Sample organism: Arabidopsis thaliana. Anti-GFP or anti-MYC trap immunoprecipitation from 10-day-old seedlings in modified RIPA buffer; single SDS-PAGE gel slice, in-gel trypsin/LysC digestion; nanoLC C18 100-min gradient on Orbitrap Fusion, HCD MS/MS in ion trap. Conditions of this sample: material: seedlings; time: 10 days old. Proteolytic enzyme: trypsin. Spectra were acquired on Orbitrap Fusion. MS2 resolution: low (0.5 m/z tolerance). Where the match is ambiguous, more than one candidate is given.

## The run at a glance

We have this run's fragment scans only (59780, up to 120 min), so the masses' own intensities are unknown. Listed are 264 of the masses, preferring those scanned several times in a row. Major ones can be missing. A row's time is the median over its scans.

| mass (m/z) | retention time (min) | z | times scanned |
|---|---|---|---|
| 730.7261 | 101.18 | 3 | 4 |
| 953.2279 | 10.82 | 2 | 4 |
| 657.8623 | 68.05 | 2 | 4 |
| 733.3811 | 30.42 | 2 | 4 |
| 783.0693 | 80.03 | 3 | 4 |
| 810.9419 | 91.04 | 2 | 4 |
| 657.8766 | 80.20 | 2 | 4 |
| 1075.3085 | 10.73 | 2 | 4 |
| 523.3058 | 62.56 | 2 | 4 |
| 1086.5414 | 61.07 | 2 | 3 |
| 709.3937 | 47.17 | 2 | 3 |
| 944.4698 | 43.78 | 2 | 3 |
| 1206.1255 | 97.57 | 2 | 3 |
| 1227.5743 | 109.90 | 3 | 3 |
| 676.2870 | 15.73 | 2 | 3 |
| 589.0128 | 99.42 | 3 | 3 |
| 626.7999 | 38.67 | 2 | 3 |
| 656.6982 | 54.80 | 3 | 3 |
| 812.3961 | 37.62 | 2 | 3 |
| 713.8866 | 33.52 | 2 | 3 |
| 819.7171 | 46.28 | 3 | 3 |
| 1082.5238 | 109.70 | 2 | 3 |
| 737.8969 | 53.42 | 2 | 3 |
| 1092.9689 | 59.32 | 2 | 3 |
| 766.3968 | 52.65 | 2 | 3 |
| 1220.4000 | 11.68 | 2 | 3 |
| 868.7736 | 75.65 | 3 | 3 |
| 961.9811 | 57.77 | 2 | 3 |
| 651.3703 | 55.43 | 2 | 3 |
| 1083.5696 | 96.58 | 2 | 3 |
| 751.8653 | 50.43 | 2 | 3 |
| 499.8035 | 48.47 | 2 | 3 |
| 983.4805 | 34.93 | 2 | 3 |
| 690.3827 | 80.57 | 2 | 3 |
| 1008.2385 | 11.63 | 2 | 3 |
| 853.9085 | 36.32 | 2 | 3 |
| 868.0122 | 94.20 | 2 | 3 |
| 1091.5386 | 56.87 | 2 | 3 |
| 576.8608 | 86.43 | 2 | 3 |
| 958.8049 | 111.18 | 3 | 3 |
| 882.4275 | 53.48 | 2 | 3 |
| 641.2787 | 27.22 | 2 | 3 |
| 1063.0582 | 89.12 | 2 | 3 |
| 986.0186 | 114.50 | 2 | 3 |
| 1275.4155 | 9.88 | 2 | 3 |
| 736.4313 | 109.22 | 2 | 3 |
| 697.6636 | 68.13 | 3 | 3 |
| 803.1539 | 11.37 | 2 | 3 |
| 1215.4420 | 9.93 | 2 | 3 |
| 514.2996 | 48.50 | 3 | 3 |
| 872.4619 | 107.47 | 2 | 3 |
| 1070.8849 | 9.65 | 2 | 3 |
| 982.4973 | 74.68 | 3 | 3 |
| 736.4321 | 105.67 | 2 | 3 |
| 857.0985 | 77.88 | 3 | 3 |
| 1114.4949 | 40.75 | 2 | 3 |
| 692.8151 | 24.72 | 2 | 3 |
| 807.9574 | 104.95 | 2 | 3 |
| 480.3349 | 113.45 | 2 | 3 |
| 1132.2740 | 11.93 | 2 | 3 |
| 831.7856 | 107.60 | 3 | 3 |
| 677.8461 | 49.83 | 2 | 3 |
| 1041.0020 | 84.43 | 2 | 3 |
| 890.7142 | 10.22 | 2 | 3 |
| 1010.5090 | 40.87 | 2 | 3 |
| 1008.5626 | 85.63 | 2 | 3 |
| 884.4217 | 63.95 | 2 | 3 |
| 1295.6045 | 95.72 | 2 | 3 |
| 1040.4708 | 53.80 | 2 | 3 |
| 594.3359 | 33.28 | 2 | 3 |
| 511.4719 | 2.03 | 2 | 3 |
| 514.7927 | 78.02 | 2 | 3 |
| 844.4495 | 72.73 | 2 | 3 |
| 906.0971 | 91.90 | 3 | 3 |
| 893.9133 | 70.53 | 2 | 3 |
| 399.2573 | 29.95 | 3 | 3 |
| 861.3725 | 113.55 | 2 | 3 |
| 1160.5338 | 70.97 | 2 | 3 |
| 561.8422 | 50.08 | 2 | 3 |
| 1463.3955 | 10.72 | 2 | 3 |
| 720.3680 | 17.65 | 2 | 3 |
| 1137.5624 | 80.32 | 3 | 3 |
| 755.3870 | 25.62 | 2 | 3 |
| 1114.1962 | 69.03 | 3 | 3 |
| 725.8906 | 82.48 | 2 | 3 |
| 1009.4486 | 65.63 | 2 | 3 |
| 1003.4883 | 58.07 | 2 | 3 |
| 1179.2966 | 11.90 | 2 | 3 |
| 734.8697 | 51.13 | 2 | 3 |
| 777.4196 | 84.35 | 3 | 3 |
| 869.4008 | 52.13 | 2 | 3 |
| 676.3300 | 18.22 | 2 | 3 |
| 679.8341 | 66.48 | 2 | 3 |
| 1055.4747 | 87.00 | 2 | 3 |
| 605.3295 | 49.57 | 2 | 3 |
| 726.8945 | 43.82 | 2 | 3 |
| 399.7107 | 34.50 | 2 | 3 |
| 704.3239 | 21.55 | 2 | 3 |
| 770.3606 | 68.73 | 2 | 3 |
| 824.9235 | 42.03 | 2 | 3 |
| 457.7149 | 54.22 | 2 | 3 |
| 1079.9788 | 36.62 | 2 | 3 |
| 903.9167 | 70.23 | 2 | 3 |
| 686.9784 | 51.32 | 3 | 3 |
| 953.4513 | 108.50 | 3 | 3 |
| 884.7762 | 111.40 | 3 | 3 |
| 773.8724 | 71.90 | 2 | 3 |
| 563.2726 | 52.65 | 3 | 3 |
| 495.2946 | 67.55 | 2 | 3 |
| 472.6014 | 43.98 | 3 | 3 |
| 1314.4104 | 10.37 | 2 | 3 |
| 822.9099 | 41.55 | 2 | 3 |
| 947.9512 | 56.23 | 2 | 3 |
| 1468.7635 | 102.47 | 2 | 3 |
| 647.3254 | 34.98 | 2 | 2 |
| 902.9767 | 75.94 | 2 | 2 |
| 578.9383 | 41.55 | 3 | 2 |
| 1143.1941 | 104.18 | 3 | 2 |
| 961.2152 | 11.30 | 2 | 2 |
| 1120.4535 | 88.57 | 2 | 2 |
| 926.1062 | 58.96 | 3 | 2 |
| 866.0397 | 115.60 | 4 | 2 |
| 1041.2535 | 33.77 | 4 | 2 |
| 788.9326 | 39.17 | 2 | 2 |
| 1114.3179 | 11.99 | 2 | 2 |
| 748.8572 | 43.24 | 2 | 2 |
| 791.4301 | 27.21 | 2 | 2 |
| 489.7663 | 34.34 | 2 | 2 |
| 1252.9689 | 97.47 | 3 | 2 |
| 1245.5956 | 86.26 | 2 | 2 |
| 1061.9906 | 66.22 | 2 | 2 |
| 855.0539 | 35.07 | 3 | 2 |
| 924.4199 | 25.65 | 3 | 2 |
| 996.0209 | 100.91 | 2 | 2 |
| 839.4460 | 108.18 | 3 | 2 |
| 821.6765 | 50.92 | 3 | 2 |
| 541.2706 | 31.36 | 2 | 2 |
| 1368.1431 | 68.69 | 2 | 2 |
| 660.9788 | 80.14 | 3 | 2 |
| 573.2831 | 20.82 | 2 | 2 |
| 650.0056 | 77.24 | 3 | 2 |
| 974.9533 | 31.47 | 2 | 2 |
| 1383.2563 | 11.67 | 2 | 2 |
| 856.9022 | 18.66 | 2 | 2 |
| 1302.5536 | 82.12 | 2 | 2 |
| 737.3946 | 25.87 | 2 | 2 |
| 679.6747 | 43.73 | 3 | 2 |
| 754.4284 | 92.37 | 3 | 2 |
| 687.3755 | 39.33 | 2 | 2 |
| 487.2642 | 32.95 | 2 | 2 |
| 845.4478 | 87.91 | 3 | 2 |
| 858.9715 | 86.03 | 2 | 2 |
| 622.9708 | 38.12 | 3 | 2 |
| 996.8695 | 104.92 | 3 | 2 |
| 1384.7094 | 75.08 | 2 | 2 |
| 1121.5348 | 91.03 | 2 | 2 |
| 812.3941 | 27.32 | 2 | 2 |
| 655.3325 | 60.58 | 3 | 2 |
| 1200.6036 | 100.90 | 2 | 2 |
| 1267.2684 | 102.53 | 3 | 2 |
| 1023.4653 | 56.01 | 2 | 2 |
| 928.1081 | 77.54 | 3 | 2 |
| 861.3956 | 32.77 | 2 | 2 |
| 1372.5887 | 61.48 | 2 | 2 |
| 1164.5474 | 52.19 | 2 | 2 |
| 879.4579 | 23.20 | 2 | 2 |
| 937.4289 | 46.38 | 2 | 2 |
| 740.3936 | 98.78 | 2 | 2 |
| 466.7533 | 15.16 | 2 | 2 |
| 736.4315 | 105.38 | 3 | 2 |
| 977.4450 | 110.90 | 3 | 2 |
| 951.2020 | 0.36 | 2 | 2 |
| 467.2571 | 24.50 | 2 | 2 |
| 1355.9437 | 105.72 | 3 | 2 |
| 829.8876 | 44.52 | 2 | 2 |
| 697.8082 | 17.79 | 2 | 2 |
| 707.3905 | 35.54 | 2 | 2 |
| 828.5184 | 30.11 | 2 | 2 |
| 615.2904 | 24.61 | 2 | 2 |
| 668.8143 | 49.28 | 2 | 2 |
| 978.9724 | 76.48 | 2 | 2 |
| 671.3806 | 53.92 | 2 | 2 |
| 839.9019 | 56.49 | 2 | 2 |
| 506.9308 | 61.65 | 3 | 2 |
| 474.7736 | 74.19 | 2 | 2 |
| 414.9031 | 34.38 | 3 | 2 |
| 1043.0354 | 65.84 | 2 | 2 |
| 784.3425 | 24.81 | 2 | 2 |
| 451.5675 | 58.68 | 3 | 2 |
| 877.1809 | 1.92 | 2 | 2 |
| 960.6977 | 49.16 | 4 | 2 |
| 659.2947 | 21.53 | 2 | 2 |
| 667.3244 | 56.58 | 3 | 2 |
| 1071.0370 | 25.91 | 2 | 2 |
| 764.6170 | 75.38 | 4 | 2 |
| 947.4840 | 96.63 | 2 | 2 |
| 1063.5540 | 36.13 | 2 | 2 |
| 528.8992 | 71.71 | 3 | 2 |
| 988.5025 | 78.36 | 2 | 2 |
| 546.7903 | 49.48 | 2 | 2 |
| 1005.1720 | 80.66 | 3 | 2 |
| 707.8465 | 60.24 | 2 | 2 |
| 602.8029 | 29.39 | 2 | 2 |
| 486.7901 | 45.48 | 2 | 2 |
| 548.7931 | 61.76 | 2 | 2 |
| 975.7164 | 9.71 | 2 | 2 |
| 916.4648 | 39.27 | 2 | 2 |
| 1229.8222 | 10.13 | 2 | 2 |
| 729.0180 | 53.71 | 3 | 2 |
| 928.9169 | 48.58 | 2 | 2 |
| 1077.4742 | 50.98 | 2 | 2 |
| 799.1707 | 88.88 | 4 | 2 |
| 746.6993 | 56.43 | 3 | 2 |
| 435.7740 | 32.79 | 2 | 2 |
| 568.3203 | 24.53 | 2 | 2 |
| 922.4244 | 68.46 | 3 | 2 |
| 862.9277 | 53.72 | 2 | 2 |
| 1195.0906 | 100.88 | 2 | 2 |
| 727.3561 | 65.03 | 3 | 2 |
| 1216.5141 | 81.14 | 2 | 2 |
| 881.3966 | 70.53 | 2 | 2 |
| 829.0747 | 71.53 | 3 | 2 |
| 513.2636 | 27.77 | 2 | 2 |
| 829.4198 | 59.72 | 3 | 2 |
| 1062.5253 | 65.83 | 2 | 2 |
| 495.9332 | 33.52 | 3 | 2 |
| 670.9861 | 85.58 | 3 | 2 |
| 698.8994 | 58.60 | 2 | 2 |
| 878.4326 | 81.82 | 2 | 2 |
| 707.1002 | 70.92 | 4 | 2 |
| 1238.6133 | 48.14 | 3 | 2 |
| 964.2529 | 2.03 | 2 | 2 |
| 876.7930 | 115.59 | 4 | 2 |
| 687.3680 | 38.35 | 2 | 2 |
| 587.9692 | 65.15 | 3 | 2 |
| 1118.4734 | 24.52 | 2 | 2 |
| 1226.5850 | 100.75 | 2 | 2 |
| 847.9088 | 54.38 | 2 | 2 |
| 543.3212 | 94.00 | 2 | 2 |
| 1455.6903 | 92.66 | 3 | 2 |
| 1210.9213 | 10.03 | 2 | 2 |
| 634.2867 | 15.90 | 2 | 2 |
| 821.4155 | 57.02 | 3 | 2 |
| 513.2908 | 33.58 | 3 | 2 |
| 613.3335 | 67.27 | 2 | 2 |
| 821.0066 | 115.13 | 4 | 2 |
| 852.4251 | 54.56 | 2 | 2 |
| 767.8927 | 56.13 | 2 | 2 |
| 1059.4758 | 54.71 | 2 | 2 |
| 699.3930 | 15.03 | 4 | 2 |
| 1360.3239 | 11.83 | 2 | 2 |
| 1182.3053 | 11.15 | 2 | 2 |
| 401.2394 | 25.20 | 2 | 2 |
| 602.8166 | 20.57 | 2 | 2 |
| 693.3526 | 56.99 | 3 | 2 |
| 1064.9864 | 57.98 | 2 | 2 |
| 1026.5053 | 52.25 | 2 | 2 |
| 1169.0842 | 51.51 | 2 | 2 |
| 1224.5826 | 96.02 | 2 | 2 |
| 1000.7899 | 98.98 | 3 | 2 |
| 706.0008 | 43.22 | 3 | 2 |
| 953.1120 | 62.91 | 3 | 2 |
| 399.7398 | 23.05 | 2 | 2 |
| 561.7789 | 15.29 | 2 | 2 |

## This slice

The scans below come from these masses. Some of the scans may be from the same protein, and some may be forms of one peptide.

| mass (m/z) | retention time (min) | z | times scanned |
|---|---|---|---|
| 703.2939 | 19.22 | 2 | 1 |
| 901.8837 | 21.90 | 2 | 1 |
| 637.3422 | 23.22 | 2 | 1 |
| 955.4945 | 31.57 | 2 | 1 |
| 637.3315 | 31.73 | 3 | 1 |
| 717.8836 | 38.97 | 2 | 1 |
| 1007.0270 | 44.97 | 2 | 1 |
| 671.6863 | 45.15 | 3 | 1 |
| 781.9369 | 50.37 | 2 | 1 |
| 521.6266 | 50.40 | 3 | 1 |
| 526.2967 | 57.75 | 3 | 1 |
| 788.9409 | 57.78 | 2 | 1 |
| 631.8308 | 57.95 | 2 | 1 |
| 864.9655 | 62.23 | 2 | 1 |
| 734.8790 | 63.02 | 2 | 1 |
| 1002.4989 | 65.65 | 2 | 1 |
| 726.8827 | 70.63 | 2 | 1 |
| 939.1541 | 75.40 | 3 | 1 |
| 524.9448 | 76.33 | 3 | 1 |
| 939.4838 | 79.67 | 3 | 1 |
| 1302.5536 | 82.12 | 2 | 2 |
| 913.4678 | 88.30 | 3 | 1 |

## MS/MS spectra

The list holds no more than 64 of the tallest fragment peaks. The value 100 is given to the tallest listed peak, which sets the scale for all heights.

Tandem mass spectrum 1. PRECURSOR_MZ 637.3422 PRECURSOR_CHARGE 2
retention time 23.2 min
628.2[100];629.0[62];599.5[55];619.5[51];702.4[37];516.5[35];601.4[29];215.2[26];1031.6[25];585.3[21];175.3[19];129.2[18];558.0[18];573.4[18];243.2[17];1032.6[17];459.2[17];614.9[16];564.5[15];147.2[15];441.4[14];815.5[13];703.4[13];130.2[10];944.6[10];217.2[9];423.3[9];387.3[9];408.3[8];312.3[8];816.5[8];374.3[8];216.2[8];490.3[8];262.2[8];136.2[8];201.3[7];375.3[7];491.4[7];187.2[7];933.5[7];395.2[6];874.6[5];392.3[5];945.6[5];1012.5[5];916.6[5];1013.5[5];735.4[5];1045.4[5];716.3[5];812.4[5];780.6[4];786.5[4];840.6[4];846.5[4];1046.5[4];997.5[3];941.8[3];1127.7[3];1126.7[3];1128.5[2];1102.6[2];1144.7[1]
Likeliest peptide: ELSEIAEQAKR
Probability: 0.90
Lower-ranked matches: none in contention
Annotation: 175.3 -> y1, 215.2 -> a2, 243.2 -> b2, 312.3 -> b3-18, 374.3 -> y3, 408.3 -> y7(2+), 441.4 -> b4-18, 459.2 -> b4, 516.5 -> y9(2+), 628.2 -> parent-18(2+), 702.4 -> y6, 703.4 -> y6+i, 815.5 -> y7, 816.5 -> y7+i, 944.6 -> y8, 945.6 -> y8+i, 1031.6 -> y9, 1032.6 -> y9+i, 1126.7 -> y10-18, 1127.7 -> y10-17, 1128.5 -> y10-17+i, 1144.7 -> y10

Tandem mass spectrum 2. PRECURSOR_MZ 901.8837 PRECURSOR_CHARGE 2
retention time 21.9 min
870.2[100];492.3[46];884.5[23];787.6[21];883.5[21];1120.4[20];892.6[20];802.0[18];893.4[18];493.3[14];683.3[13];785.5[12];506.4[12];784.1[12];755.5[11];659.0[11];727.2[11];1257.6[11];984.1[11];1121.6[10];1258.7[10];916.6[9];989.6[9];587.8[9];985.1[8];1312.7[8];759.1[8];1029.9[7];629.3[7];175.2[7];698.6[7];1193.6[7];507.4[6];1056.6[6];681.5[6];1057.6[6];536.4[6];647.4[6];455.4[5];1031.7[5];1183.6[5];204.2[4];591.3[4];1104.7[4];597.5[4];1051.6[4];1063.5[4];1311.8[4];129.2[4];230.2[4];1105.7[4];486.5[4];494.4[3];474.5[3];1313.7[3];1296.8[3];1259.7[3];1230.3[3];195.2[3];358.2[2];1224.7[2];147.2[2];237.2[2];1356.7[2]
Likeliest peptide: TQGC(cam)VHGFYGASSM(ox)ER
Probability: 0.99
Lower-ranked matches: none in contention
Protein: TIM-barrel signal transduction protein (AXX17_At5g66350, A0A178UIK5)
Annotation: 175.2 -> y1, 230.2 -> b2, 629.3 -> y11(2+), 683.3 -> b6, 759.1 -> y13(2+), 787.6 -> y14(2+), 916.6 -> y8, 1063.5 -> y9, 1120.4 -> y10, 1257.6 -> y11, 1258.7 -> y11+i, 1356.7 -> y12

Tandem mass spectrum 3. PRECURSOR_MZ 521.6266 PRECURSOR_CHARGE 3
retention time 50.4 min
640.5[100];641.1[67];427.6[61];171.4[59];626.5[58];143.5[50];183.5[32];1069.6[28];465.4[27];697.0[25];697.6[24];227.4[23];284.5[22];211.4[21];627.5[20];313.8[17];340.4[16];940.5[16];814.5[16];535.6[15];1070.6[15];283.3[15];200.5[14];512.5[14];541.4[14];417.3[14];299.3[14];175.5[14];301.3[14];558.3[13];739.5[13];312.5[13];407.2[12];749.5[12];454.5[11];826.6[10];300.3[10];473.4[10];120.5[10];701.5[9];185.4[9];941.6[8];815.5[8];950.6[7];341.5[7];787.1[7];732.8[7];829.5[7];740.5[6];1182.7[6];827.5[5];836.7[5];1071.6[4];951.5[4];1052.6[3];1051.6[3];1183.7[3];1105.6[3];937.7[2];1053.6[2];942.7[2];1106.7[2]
Likeliest peptide: AVLPIENSLGGSIHR
Probability: 0.99
Lower-ranked matches: none in contention
Protein: Arogenate dehydratase/prephenate dehydratase 2, chloroplastic (ADT2, Q9SSE7)
Annotation: 143.5 -> a2, 171.4 -> b2, 175.5 -> y1, 284.5 -> b3, 312.5 -> y2, 313.8 -> y6(2+), 427.6 -> y12(3+), 465.4 -> y13(3+), 512.5 -> y4, 535.6 -> y10(2+), 626.5 -> y6, 627.5 -> y6+i, 640.5 -> y12(2+), 697.0 -> y13(2+), 739.5 -> y7, 740.5 -> y7+i, 826.6 -> y8, 827.5 -> y8+i, 937.7 -> b9, 940.5 -> y9, 941.6 -> y9+i, 1069.6 -> y10, 1070.6 -> y10+i, 1182.7 -> y11, 1183.7 -> y11+i

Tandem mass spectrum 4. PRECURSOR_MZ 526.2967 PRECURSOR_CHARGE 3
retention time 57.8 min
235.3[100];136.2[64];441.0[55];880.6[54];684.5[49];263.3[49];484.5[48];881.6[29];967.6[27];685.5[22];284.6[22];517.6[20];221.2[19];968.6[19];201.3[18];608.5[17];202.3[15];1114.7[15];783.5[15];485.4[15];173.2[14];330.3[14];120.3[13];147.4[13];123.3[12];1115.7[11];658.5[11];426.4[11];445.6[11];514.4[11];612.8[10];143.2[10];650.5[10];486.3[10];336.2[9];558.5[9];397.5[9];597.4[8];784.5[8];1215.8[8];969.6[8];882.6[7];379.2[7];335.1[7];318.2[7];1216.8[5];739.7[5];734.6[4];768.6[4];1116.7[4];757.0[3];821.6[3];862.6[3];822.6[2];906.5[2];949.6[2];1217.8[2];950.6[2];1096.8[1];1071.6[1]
Likeliest peptide: VYVTFSPVSISHIK
Probability: 0.99
Lower-ranked matches: none in contention
Protein: Jacalin-related lectin 20 (JAL20, O80998)
Annotation: 120.3 -> immonium F, 136.2 -> immonium Y, 235.3 -> a2, 263.3 -> b2, 441.0 -> y8(2+), 484.5 -> y9(2+) or y4, 597.4 -> y5, 608.5 -> y11(2+), 650.5 -> b12-18(2+), 684.5 -> y6, 685.5 -> y6+i, 739.7 -> y13(2+), 783.5 -> y7, 784.5 -> y7+i, 862.6 -> y8-18, 880.6 -> y8, 881.6 -> y8+i, 967.6 -> y9, 968.6 -> y9+i, 1114.7 -> y10, 1115.7 -> y10+i, 1215.8 -> y11, 1216.8 -> y11+i

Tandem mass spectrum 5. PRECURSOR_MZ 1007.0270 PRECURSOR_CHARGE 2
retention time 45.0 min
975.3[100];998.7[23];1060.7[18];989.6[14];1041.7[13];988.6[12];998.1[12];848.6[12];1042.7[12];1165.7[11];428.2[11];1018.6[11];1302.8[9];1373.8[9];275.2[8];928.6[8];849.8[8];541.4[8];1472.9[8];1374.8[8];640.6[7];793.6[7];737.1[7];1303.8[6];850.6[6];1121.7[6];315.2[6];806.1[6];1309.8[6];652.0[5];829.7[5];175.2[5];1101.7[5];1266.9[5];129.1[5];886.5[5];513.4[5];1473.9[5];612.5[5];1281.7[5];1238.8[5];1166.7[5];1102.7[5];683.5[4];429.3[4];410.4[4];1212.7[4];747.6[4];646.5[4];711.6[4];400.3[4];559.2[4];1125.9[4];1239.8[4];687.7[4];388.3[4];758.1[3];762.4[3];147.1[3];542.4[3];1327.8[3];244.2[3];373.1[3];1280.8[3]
Likeliest peptide: AGADIIVAHM(ox)GLTTSGNIGAK
Probability: 0.99
Lower-ranked matches: none in contention
Protein: TIM-barrel signal transduction protein (AXX17_At5g66350, A0A178UIK5)
Annotation: 129.1 -> b2, 147.1 -> y1, 275.2 -> y3, 315.2 -> b4, 388.3 -> y4, 400.3 -> a5, 410.4 -> b5-18, 428.2 -> b5, 429.3 -> b5+i, 513.4 -> a6, 612.5 -> a7, 640.6 -> b7, 646.5 -> y7, 652.0 -> y13(2+), 683.5 -> a8, 711.6 -> b8, 737.1 -> y15(2+), 747.6 -> y8, 793.6 -> y16(2+), 848.6 -> y9 or b9, 998.1 -> parent-18(2+), 1018.6 -> y11, 1165.7 -> y12 or b12, 1238.8 -> a13, 1302.8 -> y13, 1303.8 -> y13+i, 1373.8 -> y14, 1374.8 -> y14+i, 1472.9 -> y15, 1473.9 -> y15+i

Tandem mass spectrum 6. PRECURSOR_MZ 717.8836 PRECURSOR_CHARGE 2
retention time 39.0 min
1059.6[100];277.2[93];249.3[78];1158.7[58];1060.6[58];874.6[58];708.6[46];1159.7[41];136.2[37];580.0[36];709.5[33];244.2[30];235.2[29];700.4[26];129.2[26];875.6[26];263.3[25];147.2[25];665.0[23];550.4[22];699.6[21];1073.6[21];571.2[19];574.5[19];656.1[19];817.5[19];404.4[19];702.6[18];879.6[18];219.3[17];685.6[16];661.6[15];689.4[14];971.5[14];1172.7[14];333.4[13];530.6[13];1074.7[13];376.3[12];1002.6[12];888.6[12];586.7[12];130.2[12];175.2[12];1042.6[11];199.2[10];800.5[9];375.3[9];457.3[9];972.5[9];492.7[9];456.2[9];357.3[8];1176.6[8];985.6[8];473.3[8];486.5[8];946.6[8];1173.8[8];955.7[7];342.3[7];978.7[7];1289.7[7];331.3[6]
Likeliest peptide: IYVGQGENGIASVK
Probability: 0.99
Lower-ranked matches: none in contention
Protein: Jacalin-related lectin 20 (JAL20, O80998)
Annotation: 129.2 -> y1-18, 136.2 -> immonium Y, 147.2 -> y1, 249.3 -> a2, 277.2 -> b2, 333.4 -> y3, 376.3 -> b3, 404.4 -> y4, 530.6 -> y11(2+), 574.5 -> y6, 580.0 -> y12(2+), 661.6 -> y13(2+), 708.6 -> parent-18(2+), 800.5 -> y8-17, 817.5 -> y8, 874.6 -> y9, 875.6 -> y9+i, 985.6 -> y10-17, 1002.6 -> y10, 1059.6 -> y11, 1060.6 -> y11+i, 1158.7 -> y12, 1159.7 -> y12+i, 1172.7 -> b12-17, 1173.8 -> b12-17+i

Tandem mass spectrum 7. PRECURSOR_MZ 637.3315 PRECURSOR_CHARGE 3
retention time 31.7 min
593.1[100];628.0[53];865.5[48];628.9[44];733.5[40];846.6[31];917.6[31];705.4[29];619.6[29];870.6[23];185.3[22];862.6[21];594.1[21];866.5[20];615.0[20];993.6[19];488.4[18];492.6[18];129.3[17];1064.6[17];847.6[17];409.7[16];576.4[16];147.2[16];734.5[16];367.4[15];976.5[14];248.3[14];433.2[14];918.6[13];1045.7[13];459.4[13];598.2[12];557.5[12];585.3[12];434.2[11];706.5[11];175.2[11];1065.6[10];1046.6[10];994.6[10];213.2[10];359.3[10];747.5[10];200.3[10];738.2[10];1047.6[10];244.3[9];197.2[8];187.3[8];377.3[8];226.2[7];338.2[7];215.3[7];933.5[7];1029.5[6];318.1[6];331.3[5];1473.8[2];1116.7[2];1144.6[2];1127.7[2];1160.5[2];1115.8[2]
Likeliest peptide: VLSHPQALAQC(cam)ENTLTK
Probability: 0.99
Lower-ranked matches: none in contention
Protein: Arogenate dehydratase/prephenate dehydratase 2, chloroplastic (ADT2, Q9SSE7)
Annotation: 147.2 -> y1, 185.3 -> a2, 213.2 -> b2, 248.3 -> y2, 367.4 -> b7(2+), 433.2 -> y7(2+), 459.4 -> b9(2+), 488.4 -> y8-18(2+), 576.4 -> y5, 705.4 -> y6, 706.5 -> y6+i, 733.5 -> b7, 734.5 -> b7+i, 846.6 -> b8, 847.6 -> b8+i, 865.5 -> y7, 866.5 -> y7+i, 917.6 -> b9, 918.6 -> b9+i, 976.5 -> y8-17, 993.6 -> y8, 994.6 -> y8+i, 1045.7 -> b10, 1046.6 -> b10+i, 1064.6 -> y9, 1065.6 -> y9+i, 1473.8 -> y13

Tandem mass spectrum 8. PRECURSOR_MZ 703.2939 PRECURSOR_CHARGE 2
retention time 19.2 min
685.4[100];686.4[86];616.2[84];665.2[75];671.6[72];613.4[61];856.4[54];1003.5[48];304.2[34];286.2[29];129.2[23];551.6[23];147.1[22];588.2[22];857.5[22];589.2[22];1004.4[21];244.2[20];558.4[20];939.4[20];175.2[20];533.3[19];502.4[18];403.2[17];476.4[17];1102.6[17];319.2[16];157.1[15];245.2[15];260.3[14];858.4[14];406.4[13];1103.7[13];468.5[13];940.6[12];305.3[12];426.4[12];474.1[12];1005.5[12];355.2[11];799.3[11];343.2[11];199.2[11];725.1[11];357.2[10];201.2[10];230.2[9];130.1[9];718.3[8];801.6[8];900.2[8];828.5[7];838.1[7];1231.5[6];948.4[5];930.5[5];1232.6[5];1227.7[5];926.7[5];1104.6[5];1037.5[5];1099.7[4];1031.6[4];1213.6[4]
Likeliest peptide: SSEVM(ox)GYDDTGTK
Probability: 0.99
Lower-ranked matches: none in contention
Protein: Jacalin-related lectin 20 (JAL20, O80998)
Annotation: 129.2 -> y1-18, 147.1 -> a2 or y1, 157.1 -> b2-18, 175.2 -> b2, 230.2 -> y2-18, 286.2 -> b3-18, 304.2 -> b3, 305.3 -> y3, 403.2 -> b4, 406.4 -> y4, 502.4 -> y9(2+), 616.2 -> y11(2+), 799.3 -> y7, 856.4 -> y8, 857.5 -> y8+i, 1003.5 -> y9, 1004.4 -> y9+i, 1102.6 -> y10, 1103.7 -> y10+i, 1213.6 -> y11-18

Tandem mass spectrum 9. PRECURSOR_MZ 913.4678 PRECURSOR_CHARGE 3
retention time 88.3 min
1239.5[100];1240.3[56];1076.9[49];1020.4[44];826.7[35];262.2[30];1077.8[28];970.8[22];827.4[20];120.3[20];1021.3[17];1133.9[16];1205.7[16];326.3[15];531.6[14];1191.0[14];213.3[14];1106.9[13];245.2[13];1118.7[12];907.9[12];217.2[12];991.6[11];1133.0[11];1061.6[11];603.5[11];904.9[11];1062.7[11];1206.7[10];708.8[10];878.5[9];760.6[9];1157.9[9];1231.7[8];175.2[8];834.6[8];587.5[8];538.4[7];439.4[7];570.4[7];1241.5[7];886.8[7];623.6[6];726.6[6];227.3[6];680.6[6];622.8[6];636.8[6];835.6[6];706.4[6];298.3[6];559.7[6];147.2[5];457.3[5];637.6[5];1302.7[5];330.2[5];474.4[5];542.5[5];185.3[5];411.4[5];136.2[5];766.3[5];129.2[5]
Likeliest peptide: FNPDIIVLC(cam)HGGPISGPEEAEFVLK
Probability: 0.99
Lower-ranked matches: none in contention
Protein: TIM-barrel signal transduction protein (AXX17_At5g66350, A0A178UIK5)
Annotation: 120.3 -> immonium F, 129.2 -> y1-18, 147.2 -> y1, 245.2 -> b2-17, 262.2 -> b2, 457.3 -> b4-17, 474.4 -> b4, 531.6 -> y9(2+), 570.4 -> b5-17, 587.5 -> b5, 603.5 -> y11(2+), 680.6 -> y19(3+), 706.4 -> y6, 708.8 -> y13(2+), 826.7 -> y23(3+), 907.9 -> parent-18(3+), 970.8 -> y18(2+), 1020.4 -> y19(2+), 1061.6 -> y9, 1076.9 -> y20(2+), 1118.7 -> y10, 1133.0 -> y21(2+), 1191.0 -> y22(2+) or b22(2+), 1205.7 -> y11, 1206.7 -> y11+i, 1239.5 -> y23(2+)

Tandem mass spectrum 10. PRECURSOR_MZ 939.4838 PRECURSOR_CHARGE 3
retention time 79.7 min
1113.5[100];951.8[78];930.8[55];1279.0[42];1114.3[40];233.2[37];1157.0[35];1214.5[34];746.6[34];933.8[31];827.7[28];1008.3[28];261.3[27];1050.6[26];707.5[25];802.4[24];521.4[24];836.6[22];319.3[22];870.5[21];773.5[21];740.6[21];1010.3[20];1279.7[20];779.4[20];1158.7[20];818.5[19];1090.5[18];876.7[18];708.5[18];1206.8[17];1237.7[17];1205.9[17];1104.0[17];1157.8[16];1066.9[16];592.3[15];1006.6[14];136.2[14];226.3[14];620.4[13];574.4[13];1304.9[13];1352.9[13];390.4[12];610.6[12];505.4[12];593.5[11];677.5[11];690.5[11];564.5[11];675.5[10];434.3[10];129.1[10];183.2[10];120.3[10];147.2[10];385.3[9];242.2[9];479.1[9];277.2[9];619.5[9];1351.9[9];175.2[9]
Likeliest peptide: IFEDSPLLPKPLSSNQLTESVSN(deam)GSR
Probability: 0.98
Lower-ranked matches: none in contention
Protein: Arogenate dehydratase/prephenate dehydratase 2, chloroplastic (ADT2, Q9SSE7)
Annotation: 120.3 -> immonium F, 175.2 -> y1, 233.2 -> a2, 261.3 -> b2, 319.3 -> y3, 390.4 -> b3, 434.3 -> y4, 505.4 -> b4, 521.4 -> y5, 574.4 -> b5-18, 592.3 -> b5, 619.5 -> b11(2+), 620.4 -> y6, 690.5 -> y13(2+), 707.5 -> y7, 802.4 -> b7, 818.5 -> y8-18, 836.6 -> y8, 933.8 -> parent-18(3+), 951.8 -> y18(2+), 1008.3 -> y19(2+), 1050.6 -> y10, 1113.5 -> y21(2+), 1157.0 -> y22(2+), 1214.5 -> y23(2+), 1237.7 -> b11, 1279.0 -> y24(2+)

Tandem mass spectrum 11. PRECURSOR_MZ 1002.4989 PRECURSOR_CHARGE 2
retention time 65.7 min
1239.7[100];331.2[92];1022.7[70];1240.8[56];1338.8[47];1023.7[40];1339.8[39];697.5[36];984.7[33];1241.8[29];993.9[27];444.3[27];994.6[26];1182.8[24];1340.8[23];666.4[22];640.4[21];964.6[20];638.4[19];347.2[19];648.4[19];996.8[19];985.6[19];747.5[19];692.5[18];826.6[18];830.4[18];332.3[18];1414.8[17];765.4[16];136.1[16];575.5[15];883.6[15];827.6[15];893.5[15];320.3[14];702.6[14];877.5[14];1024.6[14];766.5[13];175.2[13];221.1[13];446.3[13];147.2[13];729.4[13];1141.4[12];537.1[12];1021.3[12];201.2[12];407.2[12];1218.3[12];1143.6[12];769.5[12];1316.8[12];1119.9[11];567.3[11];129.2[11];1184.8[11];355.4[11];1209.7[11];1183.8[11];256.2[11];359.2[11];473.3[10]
Likeliest peptide: GYVSC(cam)VVGC(cam)PVEGPVLPSK
Probability: 0.99
Lower-ranked matches: none in contention
Protein: Hydroxymethylglutaryl-CoA lyase, mitochondrial (HMGCL, O81027)
Annotation: 129.2 -> y1-18, 136.1 -> immonium Y, 147.2 -> y1, 221.1 -> b2, 320.3 -> b3, 331.2 -> y3, 407.2 -> b4, 444.3 -> y4, 567.3 -> b5, 638.4 -> a6, 640.4 -> y6, 666.4 -> b6, 697.5 -> y7, 765.4 -> b7, 826.6 -> y8, 993.9 -> parent-18(2+), 1022.7 -> y10, 1023.7 -> y10+i, 1182.8 -> y11, 1183.8 -> y11+i, 1239.7 -> y12, 1240.8 -> y12+i, 1338.8 -> y13, 1339.8 -> y13+i

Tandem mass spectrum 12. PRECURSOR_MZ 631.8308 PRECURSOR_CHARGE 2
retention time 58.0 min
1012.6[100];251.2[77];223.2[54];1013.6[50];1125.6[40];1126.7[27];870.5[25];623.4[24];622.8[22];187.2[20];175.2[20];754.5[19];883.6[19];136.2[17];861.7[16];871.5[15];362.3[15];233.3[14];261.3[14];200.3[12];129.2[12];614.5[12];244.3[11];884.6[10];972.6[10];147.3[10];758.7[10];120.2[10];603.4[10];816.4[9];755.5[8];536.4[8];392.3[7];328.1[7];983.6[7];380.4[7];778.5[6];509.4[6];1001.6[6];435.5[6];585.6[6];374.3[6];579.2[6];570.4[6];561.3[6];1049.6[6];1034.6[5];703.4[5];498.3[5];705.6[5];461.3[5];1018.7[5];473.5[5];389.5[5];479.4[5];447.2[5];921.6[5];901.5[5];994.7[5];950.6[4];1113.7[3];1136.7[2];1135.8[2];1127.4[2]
Likeliest peptide: HLEEFATFLR
Probability: 0.99
Lower-ranked matches: none in contention
Protein: Arogenate dehydratase/prephenate dehydratase 2, chloroplastic (ADT2, Q9SSE7)
Annotation: 120.2 -> immonium F, 175.2 -> y1, 223.2 -> a2, 233.3 -> b2-18, 251.2 -> b2, 362.3 -> b3-18, 380.4 -> b3, 536.4 -> y4, 622.8 -> parent-18(2+), 754.5 -> y6, 755.5 -> y6+i, 883.6 -> y7, 884.6 -> y7+i, 994.7 -> y8-18, 1012.6 -> y8, 1013.6 -> y8+i, 1125.6 -> y9, 1126.7 -> y9+i

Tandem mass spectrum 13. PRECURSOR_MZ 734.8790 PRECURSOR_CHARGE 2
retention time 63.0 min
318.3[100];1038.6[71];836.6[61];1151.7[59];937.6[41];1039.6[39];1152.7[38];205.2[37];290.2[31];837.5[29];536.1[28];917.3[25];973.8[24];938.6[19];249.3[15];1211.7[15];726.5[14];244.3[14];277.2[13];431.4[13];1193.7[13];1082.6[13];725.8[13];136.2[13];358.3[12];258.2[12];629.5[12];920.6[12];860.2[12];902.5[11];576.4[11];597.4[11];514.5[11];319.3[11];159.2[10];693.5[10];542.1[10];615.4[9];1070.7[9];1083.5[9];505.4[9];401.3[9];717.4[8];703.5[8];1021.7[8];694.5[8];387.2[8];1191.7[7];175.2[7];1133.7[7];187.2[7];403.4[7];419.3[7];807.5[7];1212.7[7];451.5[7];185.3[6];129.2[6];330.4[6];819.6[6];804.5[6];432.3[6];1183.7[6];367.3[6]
Likeliest peptide: M(ox)GLLTTPYAFNPK
Probability: 0.99
Lower-ranked matches: none in contention
Protein: TIM-barrel signal transduction protein (AXX17_At5g66350, A0A178UIK5)
Annotation: 129.2 -> y1-18, 136.2 -> immonium Y, 187.2 -> b2-18, 205.2 -> b2, 244.3 -> y2, 290.2 -> a3, 318.3 -> b3, 358.3 -> y3, 403.4 -> a4, 431.4 -> b4, 505.4 -> y4, 514.5 -> b5-18, 576.4 -> y5, 615.4 -> b6-18, 725.8 -> parent-18(2+), 819.6 -> y7-17, 836.6 -> y7, 837.5 -> y7+i, 920.6 -> y8-17, 937.6 -> y8, 938.6 -> y8+i, 1021.7 -> y9-17, 1038.6 -> y9, 1039.6 -> y9+i, 1133.7 -> y10-18, 1151.7 -> y10, 1152.7 -> y10+i

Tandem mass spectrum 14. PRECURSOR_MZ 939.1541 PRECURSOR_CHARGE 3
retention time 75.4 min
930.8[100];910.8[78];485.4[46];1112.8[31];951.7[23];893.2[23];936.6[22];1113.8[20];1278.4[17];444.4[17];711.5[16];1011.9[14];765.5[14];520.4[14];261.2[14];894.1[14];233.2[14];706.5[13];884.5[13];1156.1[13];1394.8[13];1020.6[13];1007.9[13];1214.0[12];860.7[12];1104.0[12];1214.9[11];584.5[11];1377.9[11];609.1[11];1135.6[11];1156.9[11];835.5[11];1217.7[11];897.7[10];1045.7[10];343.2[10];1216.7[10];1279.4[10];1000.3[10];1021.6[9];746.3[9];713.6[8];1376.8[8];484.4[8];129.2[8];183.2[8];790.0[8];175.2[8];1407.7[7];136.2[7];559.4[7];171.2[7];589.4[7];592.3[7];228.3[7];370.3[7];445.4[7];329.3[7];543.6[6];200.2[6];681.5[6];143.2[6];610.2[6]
Compared with scan 10, the neutral mass is about 0.99 Da lighter. Recurring here: that scan's b2, b5, y1, y19(2+) and y23(2+).
Likeliest peptide: IFEDSPLLPKPLSSNQLTESVSNGSR
Probability: 0.90
Lower-ranked matches: none in contention
Protein: Arogenate dehydratase/prephenate dehydratase 2, chloroplastic (ADT2, Q9SSE7)
Annotation: 175.2 -> y1, 233.2 -> a2, 261.2 -> b2, 520.4 -> y5, 589.4 -> y11(2+), 592.3 -> b5, 706.5 -> y7, 790.0 -> y15(2+), 835.5 -> y8, 897.7 -> b8-18, 936.6 -> y9, 1007.9 -> y19(2+), 1112.8 -> y21(2+), 1156.1 -> y22(2+), 1214.0 -> y23(2+)

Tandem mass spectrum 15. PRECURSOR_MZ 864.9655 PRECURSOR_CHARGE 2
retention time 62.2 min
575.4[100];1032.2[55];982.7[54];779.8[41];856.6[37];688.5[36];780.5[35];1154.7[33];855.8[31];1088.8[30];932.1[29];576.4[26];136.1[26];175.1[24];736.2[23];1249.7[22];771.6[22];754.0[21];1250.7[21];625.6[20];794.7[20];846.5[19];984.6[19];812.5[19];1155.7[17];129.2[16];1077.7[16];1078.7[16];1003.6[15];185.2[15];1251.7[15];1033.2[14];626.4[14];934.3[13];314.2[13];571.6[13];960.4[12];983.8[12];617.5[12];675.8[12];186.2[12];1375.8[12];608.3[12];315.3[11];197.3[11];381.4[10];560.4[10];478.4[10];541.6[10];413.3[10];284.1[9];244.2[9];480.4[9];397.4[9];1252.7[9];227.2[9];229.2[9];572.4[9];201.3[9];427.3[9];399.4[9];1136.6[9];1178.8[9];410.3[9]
Likeliest peptide: AVPVLAGVC(cam)ATDPFRR
Probability: 0.90
Lower-ranked matches: none in contention
Protein: TIM-barrel signal transduction protein (AXX17_At5g66350, A0A178UIK5)
Annotation: 175.1 -> y1, 314.2 -> y2-17, 478.4 -> y3, 480.4 -> b5, 575.4 -> y4, 576.4 -> y4+i, 608.3 -> b7, 625.6 -> y11(2+), 779.8 -> y14(2+), 855.8 -> parent-18(2+), 1136.6 -> b12-18, 1154.7 -> b12, 1155.7 -> b12+i, 1178.8 -> y10, 1249.7 -> y11, 1250.7 -> y11+i

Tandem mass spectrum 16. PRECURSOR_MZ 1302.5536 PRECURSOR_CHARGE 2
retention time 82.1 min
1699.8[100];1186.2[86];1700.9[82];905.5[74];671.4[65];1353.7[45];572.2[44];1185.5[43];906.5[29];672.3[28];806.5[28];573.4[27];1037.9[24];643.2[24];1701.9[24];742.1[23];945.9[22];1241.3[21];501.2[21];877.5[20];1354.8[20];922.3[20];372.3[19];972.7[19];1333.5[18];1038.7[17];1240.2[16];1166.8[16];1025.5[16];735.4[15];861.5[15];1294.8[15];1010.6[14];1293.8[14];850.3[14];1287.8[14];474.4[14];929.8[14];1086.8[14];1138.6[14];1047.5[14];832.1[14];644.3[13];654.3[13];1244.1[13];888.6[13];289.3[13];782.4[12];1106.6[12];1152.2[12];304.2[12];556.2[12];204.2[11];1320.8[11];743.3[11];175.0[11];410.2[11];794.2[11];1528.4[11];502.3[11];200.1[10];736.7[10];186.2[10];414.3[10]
Likeliest peptide: AYPNC(cam)EAVPC(cam)EEFDTAFEAVER
Probability: 0.90
Lower-ranked matches: none in contention
Protein: Arogenate dehydratase/prephenate dehydratase 2, chloroplastic (ADT2, Q9SSE7)
Annotation: 304.2 -> y2 or a3, 474.4 -> y4, 735.4 -> b6, 806.5 -> b7, 877.5 -> a8, 888.6 -> b8-17, 905.5 -> b8, 906.5 -> b8+i, 1185.5 -> y20(2+), 1293.8 -> parent-18(2+), 1699.8 -> y14, 1700.9 -> y14+i

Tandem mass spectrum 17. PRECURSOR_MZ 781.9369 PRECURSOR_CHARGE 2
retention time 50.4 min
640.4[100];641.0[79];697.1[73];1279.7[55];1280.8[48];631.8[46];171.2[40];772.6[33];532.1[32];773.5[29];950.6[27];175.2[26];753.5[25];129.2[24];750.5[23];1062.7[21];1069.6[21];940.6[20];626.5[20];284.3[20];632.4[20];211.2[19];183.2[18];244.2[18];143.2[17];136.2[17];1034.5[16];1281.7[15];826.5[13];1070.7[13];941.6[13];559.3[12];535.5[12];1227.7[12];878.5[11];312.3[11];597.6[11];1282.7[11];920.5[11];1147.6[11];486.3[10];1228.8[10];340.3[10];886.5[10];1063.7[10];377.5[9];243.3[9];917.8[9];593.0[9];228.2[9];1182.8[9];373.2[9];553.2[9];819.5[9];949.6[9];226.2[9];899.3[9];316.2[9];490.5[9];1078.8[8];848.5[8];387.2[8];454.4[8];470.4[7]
Same neutral mass as scan 3, at another charge and at about the same time. The peaks in common include that scan's y6, y8, y9, y10, y10(2+), y11, y12(2+) and y13(2+).
Likeliest peptide: AVLPIENSLGGSIHR
Probability: 0.99
Lower-ranked matches: none in contention
Protein: Arogenate dehydratase/prephenate dehydratase 2, chloroplastic (ADT2, Q9SSE7)
Annotation: 143.2 -> a2, 171.2 -> b2, 175.2 -> y1, 284.3 -> b3, 312.3 -> y2, 470.4 -> y9(2+), 535.5 -> y10(2+), 626.5 -> y6, 640.4 -> y12(2+), 697.1 -> y13(2+), 772.6 -> parent-18(2+), 826.5 -> y8, 920.5 -> b9-17, 940.6 -> y9, 941.6 -> y9+i, 1069.6 -> y10, 1070.7 -> y10+i, 1182.8 -> y11, 1279.7 -> y12, 1280.8 -> y12+i

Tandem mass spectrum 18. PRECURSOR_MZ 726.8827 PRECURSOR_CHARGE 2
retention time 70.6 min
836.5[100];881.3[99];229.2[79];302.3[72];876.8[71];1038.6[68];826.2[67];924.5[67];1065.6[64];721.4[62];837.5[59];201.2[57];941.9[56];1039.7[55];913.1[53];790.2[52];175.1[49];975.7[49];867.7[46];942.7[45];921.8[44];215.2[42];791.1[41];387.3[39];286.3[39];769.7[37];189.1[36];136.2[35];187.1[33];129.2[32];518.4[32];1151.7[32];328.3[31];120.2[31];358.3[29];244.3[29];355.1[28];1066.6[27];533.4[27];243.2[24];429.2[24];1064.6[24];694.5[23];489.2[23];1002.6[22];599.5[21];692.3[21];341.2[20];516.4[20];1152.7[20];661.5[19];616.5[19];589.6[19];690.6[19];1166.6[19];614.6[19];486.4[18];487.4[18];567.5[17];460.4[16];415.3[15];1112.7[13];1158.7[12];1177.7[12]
Compared with scan 13, the neutral mass is about 15.99 Da lighter. Shared peaks include scan 13's y2, y3, y7, y9 and y10. Moved by the same mass: that scan's b2 to 189.1, b3 to 302.3, b4 to 415.3.
Likeliest peptide: MGLLTTPYAFNPK
Probability: 0.99
Lower-ranked matches: none in contention
Protein: TIM-barrel signal transduction protein (AXX17_At5g66350, A0A178UIK5)
Annotation: 120.2 -> immonium F, 129.2 -> y1-18, 136.2 -> immonium Y, 189.1 -> b2, 244.3 -> y2, 302.3 -> b3, 341.2 -> y3-17, 358.3 -> y3, 415.3 -> b4, 460.4 -> y8-18(2+), 516.4 -> b5, 567.5 -> y10-18(2+), 599.5 -> b6-18, 661.5 -> y12(2+), 836.5 -> y7, 837.5 -> y7+i, 1038.6 -> y9, 1039.7 -> y9+i, 1151.7 -> y10, 1152.7 -> y10+i

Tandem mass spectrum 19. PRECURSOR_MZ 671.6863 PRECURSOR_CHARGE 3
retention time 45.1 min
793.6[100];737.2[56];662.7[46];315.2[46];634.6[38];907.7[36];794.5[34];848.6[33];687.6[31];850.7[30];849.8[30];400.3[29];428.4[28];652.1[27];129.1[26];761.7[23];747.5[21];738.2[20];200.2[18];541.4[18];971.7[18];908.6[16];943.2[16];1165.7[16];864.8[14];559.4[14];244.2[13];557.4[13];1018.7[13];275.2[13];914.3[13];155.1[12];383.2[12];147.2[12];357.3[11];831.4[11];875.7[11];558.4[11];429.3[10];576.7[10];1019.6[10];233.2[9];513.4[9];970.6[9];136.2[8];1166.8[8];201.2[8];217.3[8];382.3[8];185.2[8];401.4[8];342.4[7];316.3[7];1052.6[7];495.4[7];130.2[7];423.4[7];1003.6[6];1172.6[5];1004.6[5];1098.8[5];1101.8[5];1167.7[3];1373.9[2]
The same neutral mass as scan 5, at another charge and at about the same time. Shared peaks include that scan's y1, y3, y8, y11, y13(2+), y14, y15(2+) and y16(2+).
Likeliest peptide: AGADIIVAHM(ox)GLTTSGNIGAK
Probability: 0.99
Lower-ranked matches: none in contention
Protein: TIM-barrel signal transduction protein (AXX17_At5g66350, A0A178UIK5)
Annotation: 129.1 -> b2 or y1-18, 147.2 -> y1, 200.2 -> b3, 275.2 -> y3, 315.2 -> b4, 400.3 -> a5, 428.4 -> b5, 429.3 -> b5+i, 513.4 -> a6, 541.4 -> b6, 559.4 -> y6, 652.1 -> y13(2+), 687.6 -> y14(2+), 737.2 -> y15(2+), 747.5 -> y8, 793.6 -> y16(2+), 848.6 -> y9 or b9, 907.7 -> y18(2+), 943.2 -> y19(2+), 971.7 -> y20(2+), 1018.7 -> y11, 1019.6 -> y11+i, 1052.6 -> b11, 1165.7 -> y12 or b12, 1373.9 -> y14

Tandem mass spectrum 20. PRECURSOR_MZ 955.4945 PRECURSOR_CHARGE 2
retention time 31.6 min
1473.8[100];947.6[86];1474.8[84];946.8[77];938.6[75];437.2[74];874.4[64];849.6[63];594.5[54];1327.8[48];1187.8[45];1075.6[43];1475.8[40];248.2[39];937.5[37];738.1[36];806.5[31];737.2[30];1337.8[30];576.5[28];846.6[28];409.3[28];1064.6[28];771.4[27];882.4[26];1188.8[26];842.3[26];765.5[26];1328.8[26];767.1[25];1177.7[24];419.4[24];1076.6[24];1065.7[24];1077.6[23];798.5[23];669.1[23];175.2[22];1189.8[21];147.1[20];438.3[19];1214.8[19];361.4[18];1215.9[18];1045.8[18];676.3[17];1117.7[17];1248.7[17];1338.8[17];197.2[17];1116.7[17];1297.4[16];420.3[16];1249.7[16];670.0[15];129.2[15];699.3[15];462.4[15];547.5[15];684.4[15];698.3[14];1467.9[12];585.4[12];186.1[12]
Same neutral mass as scan 7, in a different charge state and at about the same time. Shared peaks include scan 7's b8, y1, y2, y5, y9 and y13.
Likeliest peptide: VLSHPQALAQC(cam)ENTLTK
Probability: 0.99
Lower-ranked matches: none in contention
Protein: Arogenate dehydratase/prephenate dehydratase 2, chloroplastic (ADT2, Q9SSE7)
Annotation: 129.2 -> y1-18, 147.1 -> y1, 248.2 -> y2, 361.4 -> y3, 409.3 -> a4, 419.4 -> b4-18, 437.2 -> b4, 438.3 -> b4+i, 462.4 -> y4, 576.5 -> y5, 846.6 -> b8, 849.6 -> y15(2+), 946.8 -> parent-18(2+), 1064.6 -> y9, 1065.7 -> y9+i, 1177.7 -> y10, 1248.7 -> y11, 1249.7 -> y11+i, 1473.8 -> y13, 1474.8 -> y13+i

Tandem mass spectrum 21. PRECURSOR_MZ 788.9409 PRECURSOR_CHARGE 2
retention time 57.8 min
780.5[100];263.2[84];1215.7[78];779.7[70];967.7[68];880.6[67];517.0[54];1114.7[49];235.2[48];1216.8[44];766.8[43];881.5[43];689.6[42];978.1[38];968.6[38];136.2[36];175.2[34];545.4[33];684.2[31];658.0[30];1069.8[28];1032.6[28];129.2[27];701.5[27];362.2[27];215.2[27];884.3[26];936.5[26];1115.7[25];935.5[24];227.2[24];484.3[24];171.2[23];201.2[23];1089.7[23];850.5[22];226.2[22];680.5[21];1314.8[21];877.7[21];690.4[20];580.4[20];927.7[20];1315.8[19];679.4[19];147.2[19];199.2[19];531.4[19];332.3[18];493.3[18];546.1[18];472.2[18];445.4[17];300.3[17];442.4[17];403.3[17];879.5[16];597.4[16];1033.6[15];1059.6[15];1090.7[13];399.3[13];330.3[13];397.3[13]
The same neutral mass as scan 4, at another charge and at about the same time. The peaks in common include that scan's b2, y5, y8, y9, y10 and y11.
Likeliest peptide: VYVTFSPVSISHIK
Probability: 0.99
Lower-ranked matches: none in contention
Protein: Jacalin-related lectin 20 (JAL20, O80998)
Annotation: 129.2 -> y1-18, 136.2 -> immonium Y, 147.2 -> y1, 235.2 -> a2, 263.2 -> b2, 362.2 -> b3, 397.3 -> y3, 445.4 -> b4-18, 484.3 -> y4, 580.4 -> y5-17, 597.4 -> y5, 658.0 -> y12(2+), 679.4 -> b6-18, 779.7 -> parent-18(2+), 880.6 -> y8, 881.5 -> y8+i, 967.7 -> y9, 968.6 -> y9+i, 1114.7 -> y10, 1115.7 -> y10+i, 1215.7 -> y11, 1216.8 -> y11+i, 1314.8 -> y12, 1315.8 -> y12+i

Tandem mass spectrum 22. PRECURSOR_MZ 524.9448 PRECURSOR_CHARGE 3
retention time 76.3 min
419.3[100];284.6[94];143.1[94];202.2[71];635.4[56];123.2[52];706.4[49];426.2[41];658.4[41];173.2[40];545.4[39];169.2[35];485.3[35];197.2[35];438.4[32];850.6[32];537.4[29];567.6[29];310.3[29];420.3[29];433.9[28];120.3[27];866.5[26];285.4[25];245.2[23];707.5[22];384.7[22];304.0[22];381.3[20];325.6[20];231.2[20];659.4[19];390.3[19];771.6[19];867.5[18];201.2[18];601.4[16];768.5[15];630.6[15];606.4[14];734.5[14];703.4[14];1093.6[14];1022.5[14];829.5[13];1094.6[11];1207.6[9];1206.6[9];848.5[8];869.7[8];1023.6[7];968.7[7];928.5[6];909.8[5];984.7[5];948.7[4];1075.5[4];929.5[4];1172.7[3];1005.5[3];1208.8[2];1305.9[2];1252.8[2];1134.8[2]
Against scan 15, this peptide measures about 156.10 Da lighter. Shifted by that mass: that scan's y4 to 419.3 (y3 here), y10 to 1022.5 (y9 here), y11 to 1093.6 (y10 here).
Likeliest peptide: AVPVLAGVC(cam)ATDPFR
Probability: 0.99
Lower-ranked matches: none in contention
Protein: TIM-barrel signal transduction protein (AXX17_At5g66350, A0A178UIK5)
Annotation: 120.3 -> immonium F, 143.1 -> a2, 419.3 -> y3, 420.3 -> y3+i, 433.9 -> y7(2+), 635.4 -> y5, 706.4 -> y6, 848.5 -> y7-18, 866.5 -> y7, 1005.5 -> y9-17, 1022.5 -> y9, 1023.6 -> y9+i, 1075.5 -> y10-18, 1093.6 -> y10, 1094.6 -> y10+i, 1206.6 -> y11, 1305.9 -> y12

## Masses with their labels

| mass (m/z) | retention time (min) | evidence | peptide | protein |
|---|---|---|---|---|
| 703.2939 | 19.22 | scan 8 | SSEVM(ox)GYDDTGTK | JAL20 |
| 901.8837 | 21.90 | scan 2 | TQGC(cam)VHGFYGASSM(ox)ER | TIM-barrel signal transduction protein (A0A178UIK5) |
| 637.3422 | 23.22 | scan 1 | ELSEIAEQAKR | - |
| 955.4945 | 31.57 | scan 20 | VLSHPQALAQC(cam)ENTLTK | ADT2 |
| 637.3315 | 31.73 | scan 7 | VLSHPQALAQC(cam)ENTLTK | ADT2 |
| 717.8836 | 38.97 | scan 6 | IYVGQGENGIASVK | JAL20 |
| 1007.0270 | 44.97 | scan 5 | AGADIIVAHM(ox)GLTTSGNIGAK | TIM-barrel signal transduction protein (A0A178UIK5) |
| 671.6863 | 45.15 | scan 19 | AGADIIVAHM(ox)GLTTSGNIGAK | TIM-barrel signal transduction protein (A0A178UIK5) |
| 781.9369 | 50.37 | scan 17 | AVLPIENSLGGSIHR | ADT2 |
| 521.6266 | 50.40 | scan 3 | AVLPIENSLGGSIHR | ADT2 |
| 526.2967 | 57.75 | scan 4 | VYVTFSPVSISHIK | JAL20 |
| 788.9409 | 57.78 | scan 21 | VYVTFSPVSISHIK | JAL20 |
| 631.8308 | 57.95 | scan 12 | HLEEFATFLR | ADT2 |
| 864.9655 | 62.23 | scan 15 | AVPVLAGVC(cam)ATDPFRR | TIM-barrel signal transduction protein (A0A178UIK5) |
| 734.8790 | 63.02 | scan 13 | M(ox)GLLTTPYAFNPK | TIM-barrel signal transduction protein (A0A178UIK5) |
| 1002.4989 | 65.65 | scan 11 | GYVSC(cam)VVGC(cam)PVEGPVLPSK | HMGCL |
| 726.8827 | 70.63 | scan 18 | MGLLTTPYAFNPK | TIM-barrel signal transduction protein (A0A178UIK5) |
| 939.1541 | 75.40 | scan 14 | IFEDSPLLPKPLSSNQLTESVSNGSR | ADT2 |
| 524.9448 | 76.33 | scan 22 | AVPVLAGVC(cam)ATDPFR | TIM-barrel signal transduction protein (A0A178UIK5) |
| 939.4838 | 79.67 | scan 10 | IFEDSPLLPKPLSSNQLTESVSN(deam)GSR | ADT2 |
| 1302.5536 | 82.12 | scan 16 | AYPNC(cam)EAVPC(cam)EEFDTAFEAVER | ADT2 |
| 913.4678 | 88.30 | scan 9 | FNPDIIVLC(cam)HGGPISGPEEAEFVLK | TIM-barrel signal transduction protein (A0A178UIK5) |

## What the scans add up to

- Scans 2, 5, 9, 13, 15, 18, 19 and 22: 6 peptides of TIM-barrel signal transduction protein (AXX17_At5g66350, A0A178UIK5). These scans cover residues 563-578, 631-643, 651-671, 693-717 and 719-734 of its 754 residues.
- Scans 3, 7, 10, 12, 14, 16, 17 and 20: 5 peptides of Arogenate dehydratase/prephenate dehydratase 2, chloroplastic (ADT2, Q9SSE7). These scans cover residues 73-98, 118-139, 145-159, 197-213 and 360-369 of its 381 residues.
- Scans 4, 6, 8 and 21: 3 peptides of Jacalin-related lectin 20 (JAL20, O80998). These scans cover residues 102-114, 172-185 and 328-341 of its 449 residues.